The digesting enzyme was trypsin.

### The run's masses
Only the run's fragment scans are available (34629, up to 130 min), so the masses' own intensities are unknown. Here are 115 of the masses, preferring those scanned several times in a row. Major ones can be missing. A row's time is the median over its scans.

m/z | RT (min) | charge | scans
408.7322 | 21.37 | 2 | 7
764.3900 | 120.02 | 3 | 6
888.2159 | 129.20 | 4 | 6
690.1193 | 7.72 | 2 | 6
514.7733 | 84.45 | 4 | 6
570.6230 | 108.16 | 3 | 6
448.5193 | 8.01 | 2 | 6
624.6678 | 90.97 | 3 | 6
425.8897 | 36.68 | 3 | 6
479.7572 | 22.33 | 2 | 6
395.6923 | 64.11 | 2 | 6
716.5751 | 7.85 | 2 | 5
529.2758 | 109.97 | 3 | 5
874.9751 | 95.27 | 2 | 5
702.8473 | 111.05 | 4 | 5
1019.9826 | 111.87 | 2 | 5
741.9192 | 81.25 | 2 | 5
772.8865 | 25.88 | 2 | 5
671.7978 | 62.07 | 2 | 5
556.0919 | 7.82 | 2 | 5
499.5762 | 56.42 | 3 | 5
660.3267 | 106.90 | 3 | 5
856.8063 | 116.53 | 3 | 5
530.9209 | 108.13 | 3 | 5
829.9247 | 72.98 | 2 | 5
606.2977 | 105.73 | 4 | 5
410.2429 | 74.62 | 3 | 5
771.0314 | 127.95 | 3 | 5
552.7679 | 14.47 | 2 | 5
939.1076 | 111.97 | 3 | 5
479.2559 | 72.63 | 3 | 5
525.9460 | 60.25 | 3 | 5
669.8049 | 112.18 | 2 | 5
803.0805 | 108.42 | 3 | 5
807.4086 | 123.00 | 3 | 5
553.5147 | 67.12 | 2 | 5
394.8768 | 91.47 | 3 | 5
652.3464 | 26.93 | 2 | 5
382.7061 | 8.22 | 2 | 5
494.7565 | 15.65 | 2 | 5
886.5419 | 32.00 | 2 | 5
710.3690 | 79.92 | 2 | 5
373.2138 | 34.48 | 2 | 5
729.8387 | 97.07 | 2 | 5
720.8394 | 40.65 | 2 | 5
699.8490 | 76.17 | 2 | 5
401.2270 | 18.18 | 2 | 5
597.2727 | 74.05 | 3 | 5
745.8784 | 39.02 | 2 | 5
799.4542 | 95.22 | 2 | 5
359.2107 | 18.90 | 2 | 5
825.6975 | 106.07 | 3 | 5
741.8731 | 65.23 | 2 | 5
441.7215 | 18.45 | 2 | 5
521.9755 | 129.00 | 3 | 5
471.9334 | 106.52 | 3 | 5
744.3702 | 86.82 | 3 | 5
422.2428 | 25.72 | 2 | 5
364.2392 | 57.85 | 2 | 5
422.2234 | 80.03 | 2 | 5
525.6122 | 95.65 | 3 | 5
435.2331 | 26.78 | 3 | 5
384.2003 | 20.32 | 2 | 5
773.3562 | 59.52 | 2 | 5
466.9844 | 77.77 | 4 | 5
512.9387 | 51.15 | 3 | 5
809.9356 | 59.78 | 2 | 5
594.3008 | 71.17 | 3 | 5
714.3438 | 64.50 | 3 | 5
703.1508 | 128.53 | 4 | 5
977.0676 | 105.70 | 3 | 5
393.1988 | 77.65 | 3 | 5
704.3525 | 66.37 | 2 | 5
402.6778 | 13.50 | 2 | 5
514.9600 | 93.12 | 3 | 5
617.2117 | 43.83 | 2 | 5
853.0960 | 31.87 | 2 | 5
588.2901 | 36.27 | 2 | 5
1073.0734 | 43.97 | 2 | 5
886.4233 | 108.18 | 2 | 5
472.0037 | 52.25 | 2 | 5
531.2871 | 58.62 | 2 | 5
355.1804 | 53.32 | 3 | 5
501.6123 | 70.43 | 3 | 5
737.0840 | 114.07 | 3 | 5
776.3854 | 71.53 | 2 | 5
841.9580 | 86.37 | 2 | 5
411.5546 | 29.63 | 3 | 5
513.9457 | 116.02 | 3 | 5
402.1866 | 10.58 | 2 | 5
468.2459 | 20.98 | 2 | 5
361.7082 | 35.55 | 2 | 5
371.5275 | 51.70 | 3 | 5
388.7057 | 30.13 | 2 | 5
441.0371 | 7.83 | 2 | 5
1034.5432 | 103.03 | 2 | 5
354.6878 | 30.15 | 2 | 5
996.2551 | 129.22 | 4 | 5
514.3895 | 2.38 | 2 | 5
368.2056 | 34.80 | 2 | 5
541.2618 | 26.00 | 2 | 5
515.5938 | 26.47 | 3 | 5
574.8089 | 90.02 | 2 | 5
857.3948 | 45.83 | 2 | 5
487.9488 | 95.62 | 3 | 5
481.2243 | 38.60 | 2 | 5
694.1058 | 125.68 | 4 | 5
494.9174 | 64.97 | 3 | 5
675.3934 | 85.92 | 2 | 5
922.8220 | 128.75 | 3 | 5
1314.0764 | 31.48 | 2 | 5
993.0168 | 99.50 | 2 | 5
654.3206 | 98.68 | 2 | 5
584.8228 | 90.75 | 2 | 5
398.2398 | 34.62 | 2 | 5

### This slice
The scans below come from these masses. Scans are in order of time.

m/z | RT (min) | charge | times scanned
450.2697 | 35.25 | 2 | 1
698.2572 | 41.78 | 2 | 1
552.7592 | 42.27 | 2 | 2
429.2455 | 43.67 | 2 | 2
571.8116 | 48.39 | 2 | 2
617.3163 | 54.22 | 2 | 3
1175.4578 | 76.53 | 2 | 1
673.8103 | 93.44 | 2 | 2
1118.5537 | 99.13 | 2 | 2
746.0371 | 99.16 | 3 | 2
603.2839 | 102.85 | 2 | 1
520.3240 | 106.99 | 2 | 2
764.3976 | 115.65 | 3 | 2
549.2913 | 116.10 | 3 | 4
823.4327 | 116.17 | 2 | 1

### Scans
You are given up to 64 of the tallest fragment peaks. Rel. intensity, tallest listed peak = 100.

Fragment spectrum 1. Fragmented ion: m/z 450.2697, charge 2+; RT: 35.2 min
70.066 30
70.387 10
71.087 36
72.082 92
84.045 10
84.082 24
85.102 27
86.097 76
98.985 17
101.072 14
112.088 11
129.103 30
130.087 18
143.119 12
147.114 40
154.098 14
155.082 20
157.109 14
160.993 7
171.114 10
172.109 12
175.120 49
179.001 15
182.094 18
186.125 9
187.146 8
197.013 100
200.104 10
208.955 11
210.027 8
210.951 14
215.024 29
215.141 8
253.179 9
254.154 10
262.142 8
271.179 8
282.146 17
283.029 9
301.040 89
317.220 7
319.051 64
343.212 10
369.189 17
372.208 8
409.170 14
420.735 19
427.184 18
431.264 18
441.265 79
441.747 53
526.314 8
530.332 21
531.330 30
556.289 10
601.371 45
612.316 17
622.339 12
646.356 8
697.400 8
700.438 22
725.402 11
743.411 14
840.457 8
Peak annotations: y1 = 147.114 | y3 = 317.220 | y4 = 431.264 | y5 = 530.332 | y6 = 601.371 | y7 = 700.438 | b2 = 200.104 | y1-H2O = 129.103 | y1-NH3 = 130.087 | b2-H2O = 182.094 | b3-NH3 = 282.146 | b7-H2O = 622.339 | a1 = 101.072 | a2 = 172.109 | a3 = 271.179 | prec-H2O++ = 441.265 | immonium V = 72.082 | immonium Q-NH3 = 84.045 | immonium K-NH3 = 84.082 | immonium L/I = 86.097
Possible sequences: {"QAVAVNGIK": "confident"}
Probable co-eluting peptide: RPDGSVIR (2+, m/z 450.26): y1 = 175.120 | b3 = 369.189 | y5 = 531.330 | b6 = 612.316 | y6 = 646.356 | b7 = 725.402 | y7 = 743.411

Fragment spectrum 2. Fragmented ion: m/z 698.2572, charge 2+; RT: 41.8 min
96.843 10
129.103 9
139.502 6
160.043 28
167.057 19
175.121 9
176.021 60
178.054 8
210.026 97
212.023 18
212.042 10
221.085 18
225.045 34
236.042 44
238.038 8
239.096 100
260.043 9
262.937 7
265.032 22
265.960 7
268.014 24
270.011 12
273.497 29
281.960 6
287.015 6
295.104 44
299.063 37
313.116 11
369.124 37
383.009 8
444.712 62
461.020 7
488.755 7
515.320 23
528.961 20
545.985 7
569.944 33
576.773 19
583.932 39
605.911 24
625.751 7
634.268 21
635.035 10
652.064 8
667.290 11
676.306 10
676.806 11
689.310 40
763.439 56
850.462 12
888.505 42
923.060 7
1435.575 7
Peak annotations: no ion series assigned
Possible sequences: no reliable match

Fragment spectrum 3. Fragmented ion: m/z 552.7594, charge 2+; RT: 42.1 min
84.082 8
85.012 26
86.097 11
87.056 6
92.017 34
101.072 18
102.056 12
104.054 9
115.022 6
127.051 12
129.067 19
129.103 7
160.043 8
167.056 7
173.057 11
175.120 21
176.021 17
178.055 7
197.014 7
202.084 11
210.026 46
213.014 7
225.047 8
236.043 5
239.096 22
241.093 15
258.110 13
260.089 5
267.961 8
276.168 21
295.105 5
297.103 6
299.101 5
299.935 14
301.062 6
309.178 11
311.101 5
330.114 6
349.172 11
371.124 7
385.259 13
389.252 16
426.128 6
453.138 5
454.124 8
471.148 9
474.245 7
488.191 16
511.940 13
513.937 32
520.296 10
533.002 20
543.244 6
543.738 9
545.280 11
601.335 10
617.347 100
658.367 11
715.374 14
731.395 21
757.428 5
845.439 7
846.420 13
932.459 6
Peak annotations: y1 = 175.120 | y2 = 276.168 | y3 = 389.252 | y4 = 520.296 | y5 = 617.347 | y5++ = 309.178 | y6 = 731.395 | y7 = 845.439 | y8 = 932.459 | b2 = 173.057 | b3 = 260.089 | b5-NH3 = 471.148 | immonium L/I = 86.097 | immonium N = 87.056 | immonium M = 104.054
Possible sequences: {"GDSNNPMLTR": "confident"}

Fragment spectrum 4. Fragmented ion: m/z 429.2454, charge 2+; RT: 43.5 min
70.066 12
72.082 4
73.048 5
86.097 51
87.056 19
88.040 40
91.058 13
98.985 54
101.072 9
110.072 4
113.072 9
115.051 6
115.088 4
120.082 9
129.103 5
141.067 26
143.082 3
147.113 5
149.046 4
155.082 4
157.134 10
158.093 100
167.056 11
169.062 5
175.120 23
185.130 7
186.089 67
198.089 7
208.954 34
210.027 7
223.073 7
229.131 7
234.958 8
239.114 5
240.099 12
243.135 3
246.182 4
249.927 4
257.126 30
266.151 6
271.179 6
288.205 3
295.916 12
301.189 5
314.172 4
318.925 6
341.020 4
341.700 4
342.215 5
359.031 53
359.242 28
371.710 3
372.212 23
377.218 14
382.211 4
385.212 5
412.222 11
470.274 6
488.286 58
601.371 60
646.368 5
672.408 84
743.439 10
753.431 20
Peak annotations: y1 = 175.120 | y2 = 288.205 | y3 = 359.242 | y4 = 488.286 | y5 = 601.371 | y5++ = 301.189 | y6 = 672.408 | y7 = 743.439 | b2 = 186.089 | b3 = 257.126 | y2-NH3 = 271.179 | y3-NH3 = 342.215 | y4-H2O = 470.274 | b2-NH3 = 169.062 | b3-H2O = 239.114 | b3-NH3 = 240.099 | a1 = 87.056 | a2 = 158.093 | a3 = 229.131 | int. AA-CO = 115.088 | int. AA = 143.082 | int. AI-CO = 157.134 | int. AI = 185.130 | int. IE = 243.135 | int. AIE = 314.172 | int. AAIE = 385.212 | immonium L/I = 86.097
Possible sequences: {"NAAIEAIR": "confident"}

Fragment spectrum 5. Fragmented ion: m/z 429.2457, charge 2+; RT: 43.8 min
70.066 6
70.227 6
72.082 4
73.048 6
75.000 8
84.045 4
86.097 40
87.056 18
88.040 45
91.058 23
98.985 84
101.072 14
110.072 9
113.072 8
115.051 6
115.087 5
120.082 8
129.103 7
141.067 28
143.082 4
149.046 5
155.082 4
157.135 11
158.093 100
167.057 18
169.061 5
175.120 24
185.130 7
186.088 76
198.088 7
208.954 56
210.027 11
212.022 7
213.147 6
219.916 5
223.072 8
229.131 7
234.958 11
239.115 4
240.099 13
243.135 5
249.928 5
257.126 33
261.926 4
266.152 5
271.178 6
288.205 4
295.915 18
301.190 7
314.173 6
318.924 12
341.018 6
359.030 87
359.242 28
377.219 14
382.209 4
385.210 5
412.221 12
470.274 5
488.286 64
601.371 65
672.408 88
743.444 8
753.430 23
The same precursor as scan 4 and at about the same time. The peaks in common include scan 4's y1, y2, y3, y4, y5, y5++, y6 and y7.
Peak annotations: y1 = 175.120 | y2 = 288.205 | y3 = 359.242 | y4 = 488.286 | y5 = 601.371 | y5++ = 301.190 | y6 = 672.408 | y7 = 743.444 | b2 = 186.088 | b3 = 257.126 | y2-NH3 = 271.178 | y4-H2O = 470.274 | b2-NH3 = 169.061 | b3-H2O = 239.115 | b3-NH3 = 240.099 | a1 = 87.056 | a2 = 158.093 | a3 = 229.131 | int. AA-CO = 115.087 | int. AA = 143.082 | int. AI-CO = 157.135 | int. AI = 185.130 | int. IE = 243.135 | int. AIE = 314.173 | int. AAIE = 385.210 | immonium E-H2O = 84.045 | immonium L/I = 86.097
Possible sequences: {"NAAIEAIR": "confident"}

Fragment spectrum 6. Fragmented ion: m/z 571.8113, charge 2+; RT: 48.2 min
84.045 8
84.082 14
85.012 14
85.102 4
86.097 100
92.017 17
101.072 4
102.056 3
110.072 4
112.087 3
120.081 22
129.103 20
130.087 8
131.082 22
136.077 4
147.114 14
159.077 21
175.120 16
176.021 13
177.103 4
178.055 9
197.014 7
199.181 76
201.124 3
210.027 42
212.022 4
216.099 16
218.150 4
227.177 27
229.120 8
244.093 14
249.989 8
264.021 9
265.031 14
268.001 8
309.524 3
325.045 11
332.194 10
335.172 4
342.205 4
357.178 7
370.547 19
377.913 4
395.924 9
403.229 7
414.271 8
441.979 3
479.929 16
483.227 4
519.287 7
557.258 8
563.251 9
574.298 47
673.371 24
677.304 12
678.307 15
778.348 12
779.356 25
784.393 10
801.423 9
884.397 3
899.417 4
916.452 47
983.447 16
Peak annotations: y1 = 147.114 | y2 = 218.150 | y3 = 332.194 | y4 = 403.229 | y6 = 574.298 | y7 = 673.371 | y8 = 801.423 | y9 = 916.452 | b2 = 227.177 | b3 = 342.205 | y1-H2O = 129.103 | y1-NH3 = 130.087 | y2-NH3 = 201.124 | y8-NH3 = 784.393 | y9-NH3 = 899.417 | a2 = 199.181 | int. DQ-CO = 216.099 | int. LD = 229.120 | int. DQ = 244.093 | int. LDQ = 357.178 | immonium Q-NH3 = 84.045 | immonium K-NH3 = 84.082 | immonium L/I = 86.097 | immonium Q = 101.072
Possible sequences: {"LLDQVGNANAK": "confident"}

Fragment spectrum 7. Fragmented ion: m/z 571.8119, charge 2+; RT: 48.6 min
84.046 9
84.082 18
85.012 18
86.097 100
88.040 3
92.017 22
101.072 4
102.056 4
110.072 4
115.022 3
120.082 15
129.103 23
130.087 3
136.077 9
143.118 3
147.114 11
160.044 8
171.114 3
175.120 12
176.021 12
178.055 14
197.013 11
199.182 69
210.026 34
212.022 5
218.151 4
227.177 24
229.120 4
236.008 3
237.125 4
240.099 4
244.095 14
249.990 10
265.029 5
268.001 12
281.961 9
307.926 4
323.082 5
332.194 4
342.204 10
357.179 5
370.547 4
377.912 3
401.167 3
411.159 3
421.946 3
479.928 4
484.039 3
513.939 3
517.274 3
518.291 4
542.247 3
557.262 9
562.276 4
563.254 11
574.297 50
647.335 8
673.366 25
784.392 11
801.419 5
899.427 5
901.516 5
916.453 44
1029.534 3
The same precursor as scan 6 and at about the same time. Recurring here: that scan's b3, y1, y2, y3, y6, y7, y8 and y9.
Peak annotations: y1 = 147.114 | y2 = 218.151 | y3 = 332.194 | y5 = 517.274 | y6 = 574.297 | y7 = 673.366 | y8 = 801.419 | y9 = 916.453 | y10 = 1029.534 | b2 = 227.177 | b3 = 342.204 | y1-H2O = 129.103 | y1-NH3 = 130.087 | y8-NH3 = 784.392 | y9-NH3 = 899.427 | a2 = 199.182 | int. LD = 229.120 | int. DQ = 244.095 | int. LDQ = 357.179 | immonium Q-NH3 = 84.046 | immonium K-NH3 = 84.082 | immonium L/I = 86.097 | immonium D = 88.040 | immonium Q = 101.072
Possible sequences: {"LLDQVGNANAK": "confident"}

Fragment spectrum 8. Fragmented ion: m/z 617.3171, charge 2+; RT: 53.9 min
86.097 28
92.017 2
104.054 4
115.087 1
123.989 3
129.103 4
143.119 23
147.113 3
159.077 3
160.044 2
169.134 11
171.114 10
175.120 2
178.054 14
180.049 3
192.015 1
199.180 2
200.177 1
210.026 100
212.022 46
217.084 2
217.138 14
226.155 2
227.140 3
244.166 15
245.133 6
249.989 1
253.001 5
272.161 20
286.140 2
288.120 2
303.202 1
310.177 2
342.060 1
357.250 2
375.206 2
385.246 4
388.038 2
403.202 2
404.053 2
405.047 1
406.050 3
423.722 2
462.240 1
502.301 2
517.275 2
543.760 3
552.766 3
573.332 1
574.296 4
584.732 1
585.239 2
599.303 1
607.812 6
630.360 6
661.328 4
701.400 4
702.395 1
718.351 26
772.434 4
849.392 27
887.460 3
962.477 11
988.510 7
Peak annotations: y1 = 175.120 | y5 = 517.275 | y6 = 574.296 | y7 = 661.328 | y8 = 718.351 | y9 = 849.392 | y10 = 962.477 | b2 = 159.077 | b3 = 272.161 | b4 = 385.246 | a3 = 244.166 | a4 = 357.250 | int. PST = 286.140 | immonium L/I = 86.097 | immonium M = 104.054
Possible sequences: {"TGIIMGSGGPSTR": "confident"}

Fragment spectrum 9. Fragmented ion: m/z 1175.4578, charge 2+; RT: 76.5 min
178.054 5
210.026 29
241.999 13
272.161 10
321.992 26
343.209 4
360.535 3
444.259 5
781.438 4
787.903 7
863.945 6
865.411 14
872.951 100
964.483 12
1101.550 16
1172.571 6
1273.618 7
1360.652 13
Peak annotations: no ion series assigned
Possible sequences: no confident match

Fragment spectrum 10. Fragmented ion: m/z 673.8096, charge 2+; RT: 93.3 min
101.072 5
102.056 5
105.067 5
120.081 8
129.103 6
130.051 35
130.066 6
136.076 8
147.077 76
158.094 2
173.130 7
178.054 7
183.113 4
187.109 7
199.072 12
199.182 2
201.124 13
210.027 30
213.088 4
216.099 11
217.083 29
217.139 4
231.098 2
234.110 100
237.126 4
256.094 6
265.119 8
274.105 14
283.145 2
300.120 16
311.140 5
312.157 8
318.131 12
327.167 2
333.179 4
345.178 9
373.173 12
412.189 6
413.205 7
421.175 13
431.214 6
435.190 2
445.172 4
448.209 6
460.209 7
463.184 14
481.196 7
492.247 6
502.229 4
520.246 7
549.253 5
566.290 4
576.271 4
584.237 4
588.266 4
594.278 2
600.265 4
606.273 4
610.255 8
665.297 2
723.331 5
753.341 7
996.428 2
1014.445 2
Peak annotations: y1 = 147.077 | y2 = 234.110 | y3 = 333.179 | y4 = 448.209 | y5 = 549.253 | y6 = 606.273 | y7 = 753.341 | b2 = 201.124 | b4 = 431.214 | b5 = 594.278 | b9 = 1014.445 | y1-NH3 = 130.051 | y2-H2O = 216.099 | y2-NH3 = 217.083 | y6-H2O = 588.266 | b2-H2O = 183.113 | b3-H2O = 312.157 | b4-H2O = 413.205 | b5-H2O = 576.271 | b6-H2O = 723.331 | b9-H2O = 996.428 | a2 = 173.130 | prec-NH3++ = 665.297 | int. VS = 187.109 | int. ET-H2O = 213.088 | int. ET = 231.098 | int. TY-CO = 237.126 | int. GTD-H2O = 256.094 | int. TY = 265.119 | int. GTD = 274.105 | int. YF-CO = 283.145 | int. SET-H2O = 300.120 | int. YF = 311.140 | int. SET = 318.131 | int. GTDV = 373.173 | int. TYF = 412.189 | int. FGTD = 421.175 | int. SETY = 481.196 | immonium Q = 101.072 | immonium E = 102.056 | immonium F = 120.081 | immonium Y = 136.076
Possible sequences: {"ISETYFGTDVSQ": "confident"}

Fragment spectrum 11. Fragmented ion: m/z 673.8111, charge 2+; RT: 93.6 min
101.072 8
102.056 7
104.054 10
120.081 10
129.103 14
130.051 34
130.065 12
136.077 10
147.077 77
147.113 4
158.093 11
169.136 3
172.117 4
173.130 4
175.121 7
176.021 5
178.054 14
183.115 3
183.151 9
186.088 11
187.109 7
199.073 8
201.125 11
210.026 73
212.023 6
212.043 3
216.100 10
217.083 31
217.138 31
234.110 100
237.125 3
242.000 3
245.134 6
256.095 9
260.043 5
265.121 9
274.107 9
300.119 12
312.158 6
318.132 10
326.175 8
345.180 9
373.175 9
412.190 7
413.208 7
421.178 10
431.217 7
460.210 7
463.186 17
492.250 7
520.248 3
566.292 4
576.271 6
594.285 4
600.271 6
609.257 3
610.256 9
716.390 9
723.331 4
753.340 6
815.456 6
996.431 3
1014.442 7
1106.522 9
Same precursor as scan 10 and at about the same time. The peaks in common include scan 10's b2, b4, b5, b9, y1, y2 and y7.
Peak annotations: y1 = 147.077 | y2 = 234.110 | y7 = 753.340 | b2 = 201.125 | b4 = 431.217 | b5 = 594.285 | b9 = 1014.442 | y1-NH3 = 130.051 | y2-H2O = 216.100 | y2-NH3 = 217.083 | b2-H2O = 183.115 | b3-H2O = 312.158 | b4-H2O = 413.208 | b5-H2O = 576.271 | b6-H2O = 723.331 | b9-H2O = 996.431 | a2 = 173.130 | int. VS = 187.109 | int. TY-CO = 237.125 | int. GTD-H2O = 256.095 | int. TY = 265.121 | int. GTD = 274.107 | int. SET-H2O = 300.119 | int. SET = 318.132 | int. GTDV = 373.175 | int. TYF = 412.190 | immonium Q = 101.072 | immonium E = 102.056 | immonium F = 120.081 | immonium Y = 136.077
Possible sequences: {"ISETYFGTDVSQ": "confident"}

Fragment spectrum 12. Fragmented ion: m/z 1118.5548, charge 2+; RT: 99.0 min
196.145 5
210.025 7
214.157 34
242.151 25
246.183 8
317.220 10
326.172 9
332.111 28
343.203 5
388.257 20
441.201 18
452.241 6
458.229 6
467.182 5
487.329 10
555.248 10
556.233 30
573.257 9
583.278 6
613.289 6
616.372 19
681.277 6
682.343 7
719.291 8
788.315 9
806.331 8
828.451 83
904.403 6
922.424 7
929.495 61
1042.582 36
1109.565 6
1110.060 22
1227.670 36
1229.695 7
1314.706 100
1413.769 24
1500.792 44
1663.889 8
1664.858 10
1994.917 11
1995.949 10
Peak annotations: y2 = 246.183 | y3 = 317.220 | y4 = 388.257 | y5 = 487.329 | y6 = 616.372 | y8 = 828.451 | y9 = 929.495 | y10 = 1042.582 | y12 = 1227.670 | y13 = 1314.706 | y14 = 1413.769 | y15 = 1500.792 | y16 = 1663.889 | b2 = 242.151 | b3 = 343.203 | b4 = 458.229 | b5 = 573.257 | b8 = 922.424 | b3-NH3 = 326.172 | b4-NH3 = 441.201 | b5-H2O = 555.248 | b5-NH3 = 556.233 | b6-NH3 = 719.291 | b7-NH3 = 806.331 | b8-H2O = 904.403 | a2 = 214.157 | prec-H2O++ = 1109.565 | prec-NH3++ = 1110.060 | int. TDD = 332.111 | int. PDEVAA = 583.278
Possible sequences: {"QITDDYSVSGQITPDEVAAVK": "confident"}

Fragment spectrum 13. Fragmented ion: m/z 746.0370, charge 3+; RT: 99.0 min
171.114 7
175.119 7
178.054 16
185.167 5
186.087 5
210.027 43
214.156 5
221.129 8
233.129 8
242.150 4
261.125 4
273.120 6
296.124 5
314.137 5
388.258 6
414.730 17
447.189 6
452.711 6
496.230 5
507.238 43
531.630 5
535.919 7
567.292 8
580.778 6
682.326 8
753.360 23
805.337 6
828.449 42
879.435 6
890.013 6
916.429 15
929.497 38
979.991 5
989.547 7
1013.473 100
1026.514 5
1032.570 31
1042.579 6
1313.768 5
Same neutral mass as scan 12, in a different charge state and at about the same time. Shared peaks include scan 12's b2, y4, y8, y9 and y10.
Peak annotations: y4 = 388.258 | y8 = 828.449 | y8++ = 414.730 | y9 = 929.497 | y10 = 1042.579 | b2 = 242.150 | b7-H2O = 805.337 | a2 = 214.156 | int. SGQ = 273.120 | int. TPD-H2O = 296.124 | int. TPD = 314.137
Possible sequences: {"QITDDYSVSGQITPDEVAAVK": "probable"}

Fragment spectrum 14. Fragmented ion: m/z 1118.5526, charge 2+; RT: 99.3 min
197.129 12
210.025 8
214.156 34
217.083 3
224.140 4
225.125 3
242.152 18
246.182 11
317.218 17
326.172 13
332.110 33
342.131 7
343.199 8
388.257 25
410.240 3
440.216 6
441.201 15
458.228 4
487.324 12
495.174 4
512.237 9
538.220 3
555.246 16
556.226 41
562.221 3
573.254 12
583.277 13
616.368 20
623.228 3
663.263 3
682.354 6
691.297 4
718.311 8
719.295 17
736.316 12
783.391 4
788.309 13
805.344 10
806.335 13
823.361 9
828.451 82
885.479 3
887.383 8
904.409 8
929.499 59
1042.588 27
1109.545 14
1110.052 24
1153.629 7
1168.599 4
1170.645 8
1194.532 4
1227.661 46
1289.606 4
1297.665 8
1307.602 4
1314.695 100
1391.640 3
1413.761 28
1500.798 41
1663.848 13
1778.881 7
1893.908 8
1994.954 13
The same neutral mass as scan 13, at another charge and at about the same time. Recurring here: that scan's b2, y4, y8, y9 and y10.
Peak annotations: y2 = 246.182 | y3 = 317.218 | y4 = 388.257 | y5 = 487.324 | y6 = 616.368 | y8 = 828.451 | y9 = 929.499 | y10 = 1042.588 | y11 = 1170.645 | y12 = 1227.661 | y13 = 1314.695 | y14 = 1413.761 | y15 = 1500.798 | y16 = 1663.848 | y17 = 1778.881 | y18 = 1893.908 | y19 = 1994.954 | b2 = 242.152 | b3 = 343.199 | b4 = 458.228 | b5 = 573.254 | b6 = 736.316 | b7 = 823.361 | b11 = 1194.532 | b12 = 1307.602 | y11-NH3 = 1153.629 | y13-NH3 = 1297.665 | b2-H2O = 224.140 | b2-NH3 = 225.125 | b3-NH3 = 326.172 | b4-H2O = 440.216 | b4-NH3 = 441.201 | b5-H2O = 555.246 | b5-NH3 = 556.226 | b6-H2O = 718.311 | b6-NH3 = 719.295 | b7-H2O = 805.344 | b7-NH3 = 806.335 | b8-H2O = 904.409 | b12-H2O = 1289.606 | b13-NH3 = 1391.640 | a2 = 214.156 | prec-H2O++ = 1109.545 | prec-NH3++ = 1110.052 | int. TD = 217.083 | int. TDD = 332.110 | int. PDE = 342.131 | int. TDDY = 495.174 | int. PDEVA = 512.237 | int. PDEVAA = 583.277
Possible sequences: {"QITDDYSVSGQITPDEVAAVK": "confident"}

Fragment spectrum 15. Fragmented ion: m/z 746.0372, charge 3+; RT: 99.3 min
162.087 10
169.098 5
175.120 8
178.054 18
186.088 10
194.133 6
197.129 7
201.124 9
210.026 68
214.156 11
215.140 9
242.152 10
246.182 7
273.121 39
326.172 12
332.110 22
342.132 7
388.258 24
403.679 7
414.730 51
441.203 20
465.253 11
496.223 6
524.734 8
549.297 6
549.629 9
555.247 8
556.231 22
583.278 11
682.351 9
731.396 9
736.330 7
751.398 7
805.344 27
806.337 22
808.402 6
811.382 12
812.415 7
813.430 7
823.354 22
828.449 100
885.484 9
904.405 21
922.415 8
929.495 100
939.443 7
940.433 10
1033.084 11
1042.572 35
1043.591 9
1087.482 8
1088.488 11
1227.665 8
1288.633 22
The same precursor as scan 13 and at about the same time. Shared peaks include scan 13's b2, y4, y8, y8++, y9 and y10.
Peak annotations: y2 = 246.182 | y4 = 388.258 | y7 = 731.396 | y8 = 828.449 | y8++ = 414.730 | y9 = 929.495 | y9++ = 465.253 | y10 = 1042.572 | y12 = 1227.665 | b2 = 242.152 | b7 = 823.354 | b8 = 922.415 | b3-NH3 = 326.172 | b4-NH3 = 441.203 | b5-H2O = 555.247 | b5-NH3 = 556.231 | b7-H2O = 805.344 | b8-H2O = 904.405 | a2 = 214.156 | int. GQ = 186.088 | int. IT-H2O = 197.129 | int. IT = 215.140 | int. SGQ = 273.121 | int. TDD = 332.110 | int. PDE = 342.132 | int. PDEVAA = 583.278
Possible sequences: {"QITDDYSVSGQITPDEVAAVK": "confident"}

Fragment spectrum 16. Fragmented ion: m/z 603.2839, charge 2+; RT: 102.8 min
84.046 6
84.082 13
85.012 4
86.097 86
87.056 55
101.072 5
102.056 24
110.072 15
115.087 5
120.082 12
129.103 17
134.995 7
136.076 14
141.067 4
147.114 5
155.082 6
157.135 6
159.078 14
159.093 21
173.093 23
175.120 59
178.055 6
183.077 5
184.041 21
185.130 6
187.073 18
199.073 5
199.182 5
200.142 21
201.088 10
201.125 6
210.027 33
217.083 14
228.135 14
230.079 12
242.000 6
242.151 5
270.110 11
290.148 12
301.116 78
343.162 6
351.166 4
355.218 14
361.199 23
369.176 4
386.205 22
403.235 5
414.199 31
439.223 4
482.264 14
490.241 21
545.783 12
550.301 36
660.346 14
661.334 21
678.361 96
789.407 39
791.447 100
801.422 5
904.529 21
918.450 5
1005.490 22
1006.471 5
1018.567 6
Peak annotations: y1 = 175.120 | y2 = 361.199 | y3 = 490.241 | y5 = 789.407 | y6 = 918.450 | y7 = 1005.490 | b2 = 201.088 | y5-H2O++ = 386.205 | b2-H2O = 183.077 | b3-H2O = 270.110 | a1 = 102.056 | a2 = 173.093 | immonium E-H2O = 84.046 | immonium L/I = 86.097 | immonium W = 159.093
Possible sequences: {"EASEWLEWR": "confident"}
Probable co-eluting peptide: ADNLIQFIDR (2+, m/z 602.82): b2 = 187.073 | y2 = 290.148 | b3 = 301.116 | b4 = 414.199 | y4 = 550.301 | y5 = 678.361 | y6 = 791.447 | y7 = 904.529 | y8 = 1018.567

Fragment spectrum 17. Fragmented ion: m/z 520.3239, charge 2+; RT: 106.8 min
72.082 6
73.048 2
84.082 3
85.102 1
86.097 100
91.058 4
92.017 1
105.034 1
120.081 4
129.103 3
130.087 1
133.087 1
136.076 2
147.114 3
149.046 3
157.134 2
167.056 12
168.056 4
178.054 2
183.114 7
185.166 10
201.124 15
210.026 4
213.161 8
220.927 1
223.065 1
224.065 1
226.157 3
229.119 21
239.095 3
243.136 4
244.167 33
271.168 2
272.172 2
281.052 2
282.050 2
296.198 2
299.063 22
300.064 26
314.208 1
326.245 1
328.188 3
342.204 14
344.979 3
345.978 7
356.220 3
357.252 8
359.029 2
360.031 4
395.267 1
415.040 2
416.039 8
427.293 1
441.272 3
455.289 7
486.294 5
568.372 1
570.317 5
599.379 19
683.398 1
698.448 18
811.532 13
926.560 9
Peak annotations: y1 = 147.114 | y2 = 244.167 | y3 = 357.252 | y4 = 486.294 | y5 = 599.379 | y6 = 698.448 | y7 = 811.532 | y8 = 926.560 | b2 = 229.119 | b3 = 342.204 | b4 = 441.272 | b6 = 683.398 | y1-H2O = 129.103 | y1-NH3 = 130.087 | y2-H2O = 226.157 | a2 = 201.124 | a3 = 314.208 | int. IV-CO = 185.166 | int. IV = 213.161 | int. LE = 243.136 | int. IVL = 326.245 | int. DIV = 328.188 | int. LEL = 356.220 | int. IVLE = 455.289 | immonium V = 72.082 | immonium K-NH3 = 84.082 | immonium L/I = 86.097
Possible sequences: {"LDIVLELPK": "confident"}

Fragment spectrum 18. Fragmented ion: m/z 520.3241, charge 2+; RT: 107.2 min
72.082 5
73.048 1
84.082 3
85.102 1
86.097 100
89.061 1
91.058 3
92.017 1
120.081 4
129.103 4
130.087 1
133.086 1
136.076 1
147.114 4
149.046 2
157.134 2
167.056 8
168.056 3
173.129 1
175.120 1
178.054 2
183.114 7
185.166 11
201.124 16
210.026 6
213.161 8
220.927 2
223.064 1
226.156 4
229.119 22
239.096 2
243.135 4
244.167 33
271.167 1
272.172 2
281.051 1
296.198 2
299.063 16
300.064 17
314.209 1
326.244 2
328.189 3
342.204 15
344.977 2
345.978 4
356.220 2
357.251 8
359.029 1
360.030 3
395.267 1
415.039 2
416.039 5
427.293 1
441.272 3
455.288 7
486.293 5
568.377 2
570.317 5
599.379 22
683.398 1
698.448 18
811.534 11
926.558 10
Same precursor as scan 17 and at about the same time. Shared peaks include scan 17's y1, y2, y3, y4, y5, y6, y7 and y8.
Peak annotations: y1 = 147.114 | y2 = 244.167 | y3 = 357.251 | y4 = 486.293 | y5 = 599.379 | y6 = 698.448 | y7 = 811.534 | y8 = 926.558 | b2 = 229.119 | b3 = 342.204 | b4 = 441.272 | b6 = 683.398 | y1-H2O = 129.103 | y1-NH3 = 130.087 | y2-H2O = 226.156 | a2 = 201.124 | a3 = 314.209 | int. IV-CO = 185.166 | int. IV = 213.161 | int. LE = 243.135 | int. IVL = 326.244 | int. DIV = 328.189 | int. LEL = 356.220 | int. IVLE = 455.288 | immonium V = 72.082 | immonium K-NH3 = 84.082 | immonium L/I = 86.097
Possible sequences: {"LDIVLELPK": "confident"}

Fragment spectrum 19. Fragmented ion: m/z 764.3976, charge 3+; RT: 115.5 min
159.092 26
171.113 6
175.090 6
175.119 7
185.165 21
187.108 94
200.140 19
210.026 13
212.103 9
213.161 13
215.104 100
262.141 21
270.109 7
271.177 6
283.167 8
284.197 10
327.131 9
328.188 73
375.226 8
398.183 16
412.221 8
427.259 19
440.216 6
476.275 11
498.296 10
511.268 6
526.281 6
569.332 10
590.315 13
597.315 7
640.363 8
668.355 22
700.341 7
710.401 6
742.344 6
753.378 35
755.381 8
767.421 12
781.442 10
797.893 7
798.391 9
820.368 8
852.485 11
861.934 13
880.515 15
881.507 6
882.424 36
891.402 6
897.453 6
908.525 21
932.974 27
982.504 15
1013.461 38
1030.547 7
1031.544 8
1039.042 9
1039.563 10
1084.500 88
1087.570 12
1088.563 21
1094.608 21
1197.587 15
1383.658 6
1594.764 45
Peak annotations: y2 = 262.141 | y3 = 375.226 | y4 = 476.275 | y5 = 590.315 | y6 = 753.378 | y7 = 882.424 | y8 = 1013.461 | y9 = 1084.500 | y10 = 1197.587 | y11 = 1383.658 | y13 = 1594.764 | y13++ = 797.893 | y14++ = 861.934 | y15++ = 897.453 | y16++ = 932.974 | y17++ = 982.504 | y18++ = 1039.042 | b2 = 215.104 | b3 = 328.188 | b4 = 427.259 | b5 = 498.296 | b6 = 569.332 | b9 = 908.525 | b10 = 1094.608 | y18-NH3++ = 1030.547 | a2 = 187.108 | int. VA = 171.113 | int. VL-CO = 185.165 | int. AK = 200.140 | int. PN = 212.103 | int. VL = 213.161 | int. AAK = 271.177 | int. LVA = 284.197 | int. PNW = 398.183 | int. PNWI = 511.268 | int. KPNW = 526.281 | immonium W = 159.092 | y13++ iso1 = 798.391
Possible sequences: {"DVLVAAKPNWIAMEYNTIDK": "confident"}

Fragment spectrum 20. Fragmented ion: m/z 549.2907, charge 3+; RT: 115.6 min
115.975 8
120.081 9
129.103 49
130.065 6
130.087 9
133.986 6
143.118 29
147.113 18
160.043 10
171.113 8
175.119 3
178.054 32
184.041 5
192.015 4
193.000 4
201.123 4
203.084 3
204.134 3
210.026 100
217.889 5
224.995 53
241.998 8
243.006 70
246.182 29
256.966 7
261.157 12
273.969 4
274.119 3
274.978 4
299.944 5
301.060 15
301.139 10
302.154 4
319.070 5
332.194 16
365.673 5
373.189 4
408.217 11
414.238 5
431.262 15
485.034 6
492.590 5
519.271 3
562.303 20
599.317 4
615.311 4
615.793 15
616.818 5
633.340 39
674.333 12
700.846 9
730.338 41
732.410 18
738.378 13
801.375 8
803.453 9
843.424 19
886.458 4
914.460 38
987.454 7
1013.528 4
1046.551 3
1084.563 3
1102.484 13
Peak annotations: y1 = 147.113 | y2 = 204.134 | y3 = 261.157 | y4 = 332.194 | y5 = 431.262 | y6 = 562.303 | y7 = 633.340 | y8 = 732.410 | y9 = 803.453 | b5 = 615.311 | b6 = 730.338 | b6++ = 365.673 | b7 = 843.424 | b8 = 914.460 | b9 = 1013.528 | b10 = 1084.563 | y1-H2O = 129.103 | y1-NH3 = 130.087 | y5-NH3 = 414.238 | int. VAM = 302.154 | int. AVAM = 373.189
Possible sequences: {"SERLEDIAVAMVAGGK": "confident"}

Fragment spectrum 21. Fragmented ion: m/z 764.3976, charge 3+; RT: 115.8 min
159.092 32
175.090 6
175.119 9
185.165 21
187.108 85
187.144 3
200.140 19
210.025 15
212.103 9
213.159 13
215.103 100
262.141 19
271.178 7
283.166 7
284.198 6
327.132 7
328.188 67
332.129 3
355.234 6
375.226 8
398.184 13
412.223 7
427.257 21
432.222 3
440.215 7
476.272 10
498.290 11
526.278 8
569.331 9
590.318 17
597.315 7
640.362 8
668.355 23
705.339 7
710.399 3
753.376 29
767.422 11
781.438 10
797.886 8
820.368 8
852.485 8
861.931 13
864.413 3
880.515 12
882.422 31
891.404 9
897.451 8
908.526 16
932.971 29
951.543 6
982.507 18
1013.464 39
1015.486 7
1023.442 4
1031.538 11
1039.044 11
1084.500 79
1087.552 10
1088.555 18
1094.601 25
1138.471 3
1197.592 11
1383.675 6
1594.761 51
Same precursor as scan 19 and at about the same time. The peaks in common include scan 19's y11, y13, y13++, y14++, y15++, y16++, y17++ and y18++.
Peak annotations: y2 = 262.141 | y3 = 375.226 | y4 = 476.272 | y5 = 590.318 | y6 = 753.376 | y7 = 882.422 | y8 = 1013.464 | y9 = 1084.500 | y10 = 1197.592 | y11 = 1383.675 | y13 = 1594.761 | y13++ = 797.886 | y14++ = 861.931 | y15++ = 897.451 | y16++ = 932.971 | y17++ = 982.507 | y18++ = 1039.044 | b2 = 215.103 | b3 = 328.188 | b4 = 427.257 | b5 = 498.290 | b6 = 569.331 | b9 = 908.526 | b10 = 1094.601 | y7-H2O = 864.413 | a2 = 187.108 | int. VL-CO = 185.165 | int. AK = 200.140 | int. PN = 212.103 | int. VL = 213.159 | int. AAK = 271.178 | int. LVA = 284.198 | int. AME = 332.129 | int. LVAA = 355.234 | int. PNW = 398.184 | int. KPNW = 526.278 | immonium W = 159.092
Possible sequences: {"DVLVAAKPNWIAMEYNTIDK": "confident"}

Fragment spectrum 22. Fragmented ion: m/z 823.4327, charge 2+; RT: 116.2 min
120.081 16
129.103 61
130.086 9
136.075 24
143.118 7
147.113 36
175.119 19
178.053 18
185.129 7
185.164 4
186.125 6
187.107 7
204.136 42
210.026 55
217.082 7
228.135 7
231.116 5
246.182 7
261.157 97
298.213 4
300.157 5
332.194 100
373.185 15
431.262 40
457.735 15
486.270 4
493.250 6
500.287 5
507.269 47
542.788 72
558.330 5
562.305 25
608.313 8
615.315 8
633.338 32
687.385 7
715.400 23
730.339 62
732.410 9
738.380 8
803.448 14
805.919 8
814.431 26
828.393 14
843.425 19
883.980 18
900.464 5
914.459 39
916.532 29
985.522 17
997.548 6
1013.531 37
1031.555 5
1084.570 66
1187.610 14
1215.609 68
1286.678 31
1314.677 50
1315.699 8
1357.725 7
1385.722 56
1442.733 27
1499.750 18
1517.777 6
The same neutral mass as scan 20, at another charge. The peaks in common include scan 20's y2, y3, y4, y5, y6, y7, y8 and y9.
Peak annotations: y1 = 147.113 | y2 = 204.136 | y3 = 261.157 | y4 = 332.194 | y5 = 431.262 | y6 = 562.305 | y7 = 633.338 | y8 = 732.410 | y9 = 803.448 | y10 = 916.532 | y11 = 1031.555 | y14++ = 715.400 | b2 = 217.082 | b3 = 373.185 | b4 = 486.270 | b5 = 615.315 | b6 = 730.339 | b7 = 843.425 | b8 = 914.459 | b8++ = 457.735 | b9 = 1013.531 | b9++ = 507.269 | b10 = 1084.570 | b10++ = 542.788 | b11 = 1215.609 | b11++ = 608.313 | b12 = 1314.677 | b13 = 1385.722 | b14 = 1442.733 | b15 = 1499.750 | y1-H2O = 129.103 | y1-NH3 = 130.086 | y2-H2O = 186.125 | y2-NH3 = 187.107 | a11 = 1187.610 | a12 = 1286.678 | a13 = 1357.725 | prec-H2O++ = 814.431 | int. IA = 185.129 | int. VAG = 228.135 | int. MV = 231.116 | int. DIA = 300.157
Possible sequences: {"SERLEDIAVAMVAGGK": "confident"}

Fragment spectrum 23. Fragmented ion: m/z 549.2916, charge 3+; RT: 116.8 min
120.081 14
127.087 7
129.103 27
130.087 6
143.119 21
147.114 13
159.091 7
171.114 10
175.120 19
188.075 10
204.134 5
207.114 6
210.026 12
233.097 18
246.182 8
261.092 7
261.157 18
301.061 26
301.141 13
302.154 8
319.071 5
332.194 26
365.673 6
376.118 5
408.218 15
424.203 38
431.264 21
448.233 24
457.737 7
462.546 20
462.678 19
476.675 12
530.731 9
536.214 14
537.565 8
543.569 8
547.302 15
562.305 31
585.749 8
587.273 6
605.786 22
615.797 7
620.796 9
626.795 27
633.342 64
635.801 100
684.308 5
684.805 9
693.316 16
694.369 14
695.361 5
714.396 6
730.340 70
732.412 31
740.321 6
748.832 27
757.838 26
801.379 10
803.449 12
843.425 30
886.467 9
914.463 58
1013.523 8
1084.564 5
The same neutral mass as scan 22, at another charge. Shared peaks include that scan's y2, y3, y4, y5, y6, y7, y8 and y9.
Peak annotations: y1 = 147.114 | y2 = 204.134 | y3 = 261.157 | y4 = 332.194 | y5 = 431.264 | y6 = 562.305 | y7 = 633.342 | y8 = 732.412 | y9 = 803.449 | b6 = 730.340 | b6++ = 365.673 | b7 = 843.425 | b8 = 914.463 | b8++ = 457.737 | b9 = 1013.523 | b10 = 1084.564 | y1-H2O = 129.103 | y1-NH3 = 130.087 | a8 = 886.467 | int. VAM = 302.154
Possible sequences: {"SERLEDIAVAMVAGGK": "confident"}

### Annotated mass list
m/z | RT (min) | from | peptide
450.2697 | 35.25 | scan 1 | QAVAVNGIK
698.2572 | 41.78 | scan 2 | unknown
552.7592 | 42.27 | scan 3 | GDSNNPMLTR
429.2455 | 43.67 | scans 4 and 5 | NAAIEAIR
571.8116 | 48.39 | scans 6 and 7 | LLDQVGNANAK
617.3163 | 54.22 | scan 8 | TGIIMGSGGPSTR
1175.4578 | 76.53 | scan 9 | unknown
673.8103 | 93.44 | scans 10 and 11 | ISETYFGTDVSQ
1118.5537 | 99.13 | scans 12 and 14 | QITDDYSVSGQITPDEVAAVK
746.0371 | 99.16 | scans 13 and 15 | QITDDYSVSGQITPDEVAAVK
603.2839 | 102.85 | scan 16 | EASEWLEWR
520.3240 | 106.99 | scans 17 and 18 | LDIVLELPK
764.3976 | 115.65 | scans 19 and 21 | DVLVAAKPNWIAMEYNTIDK
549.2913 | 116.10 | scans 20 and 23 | SERLEDIAVAMVAGGK
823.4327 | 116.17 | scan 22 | SERLEDIAVAMVAGGK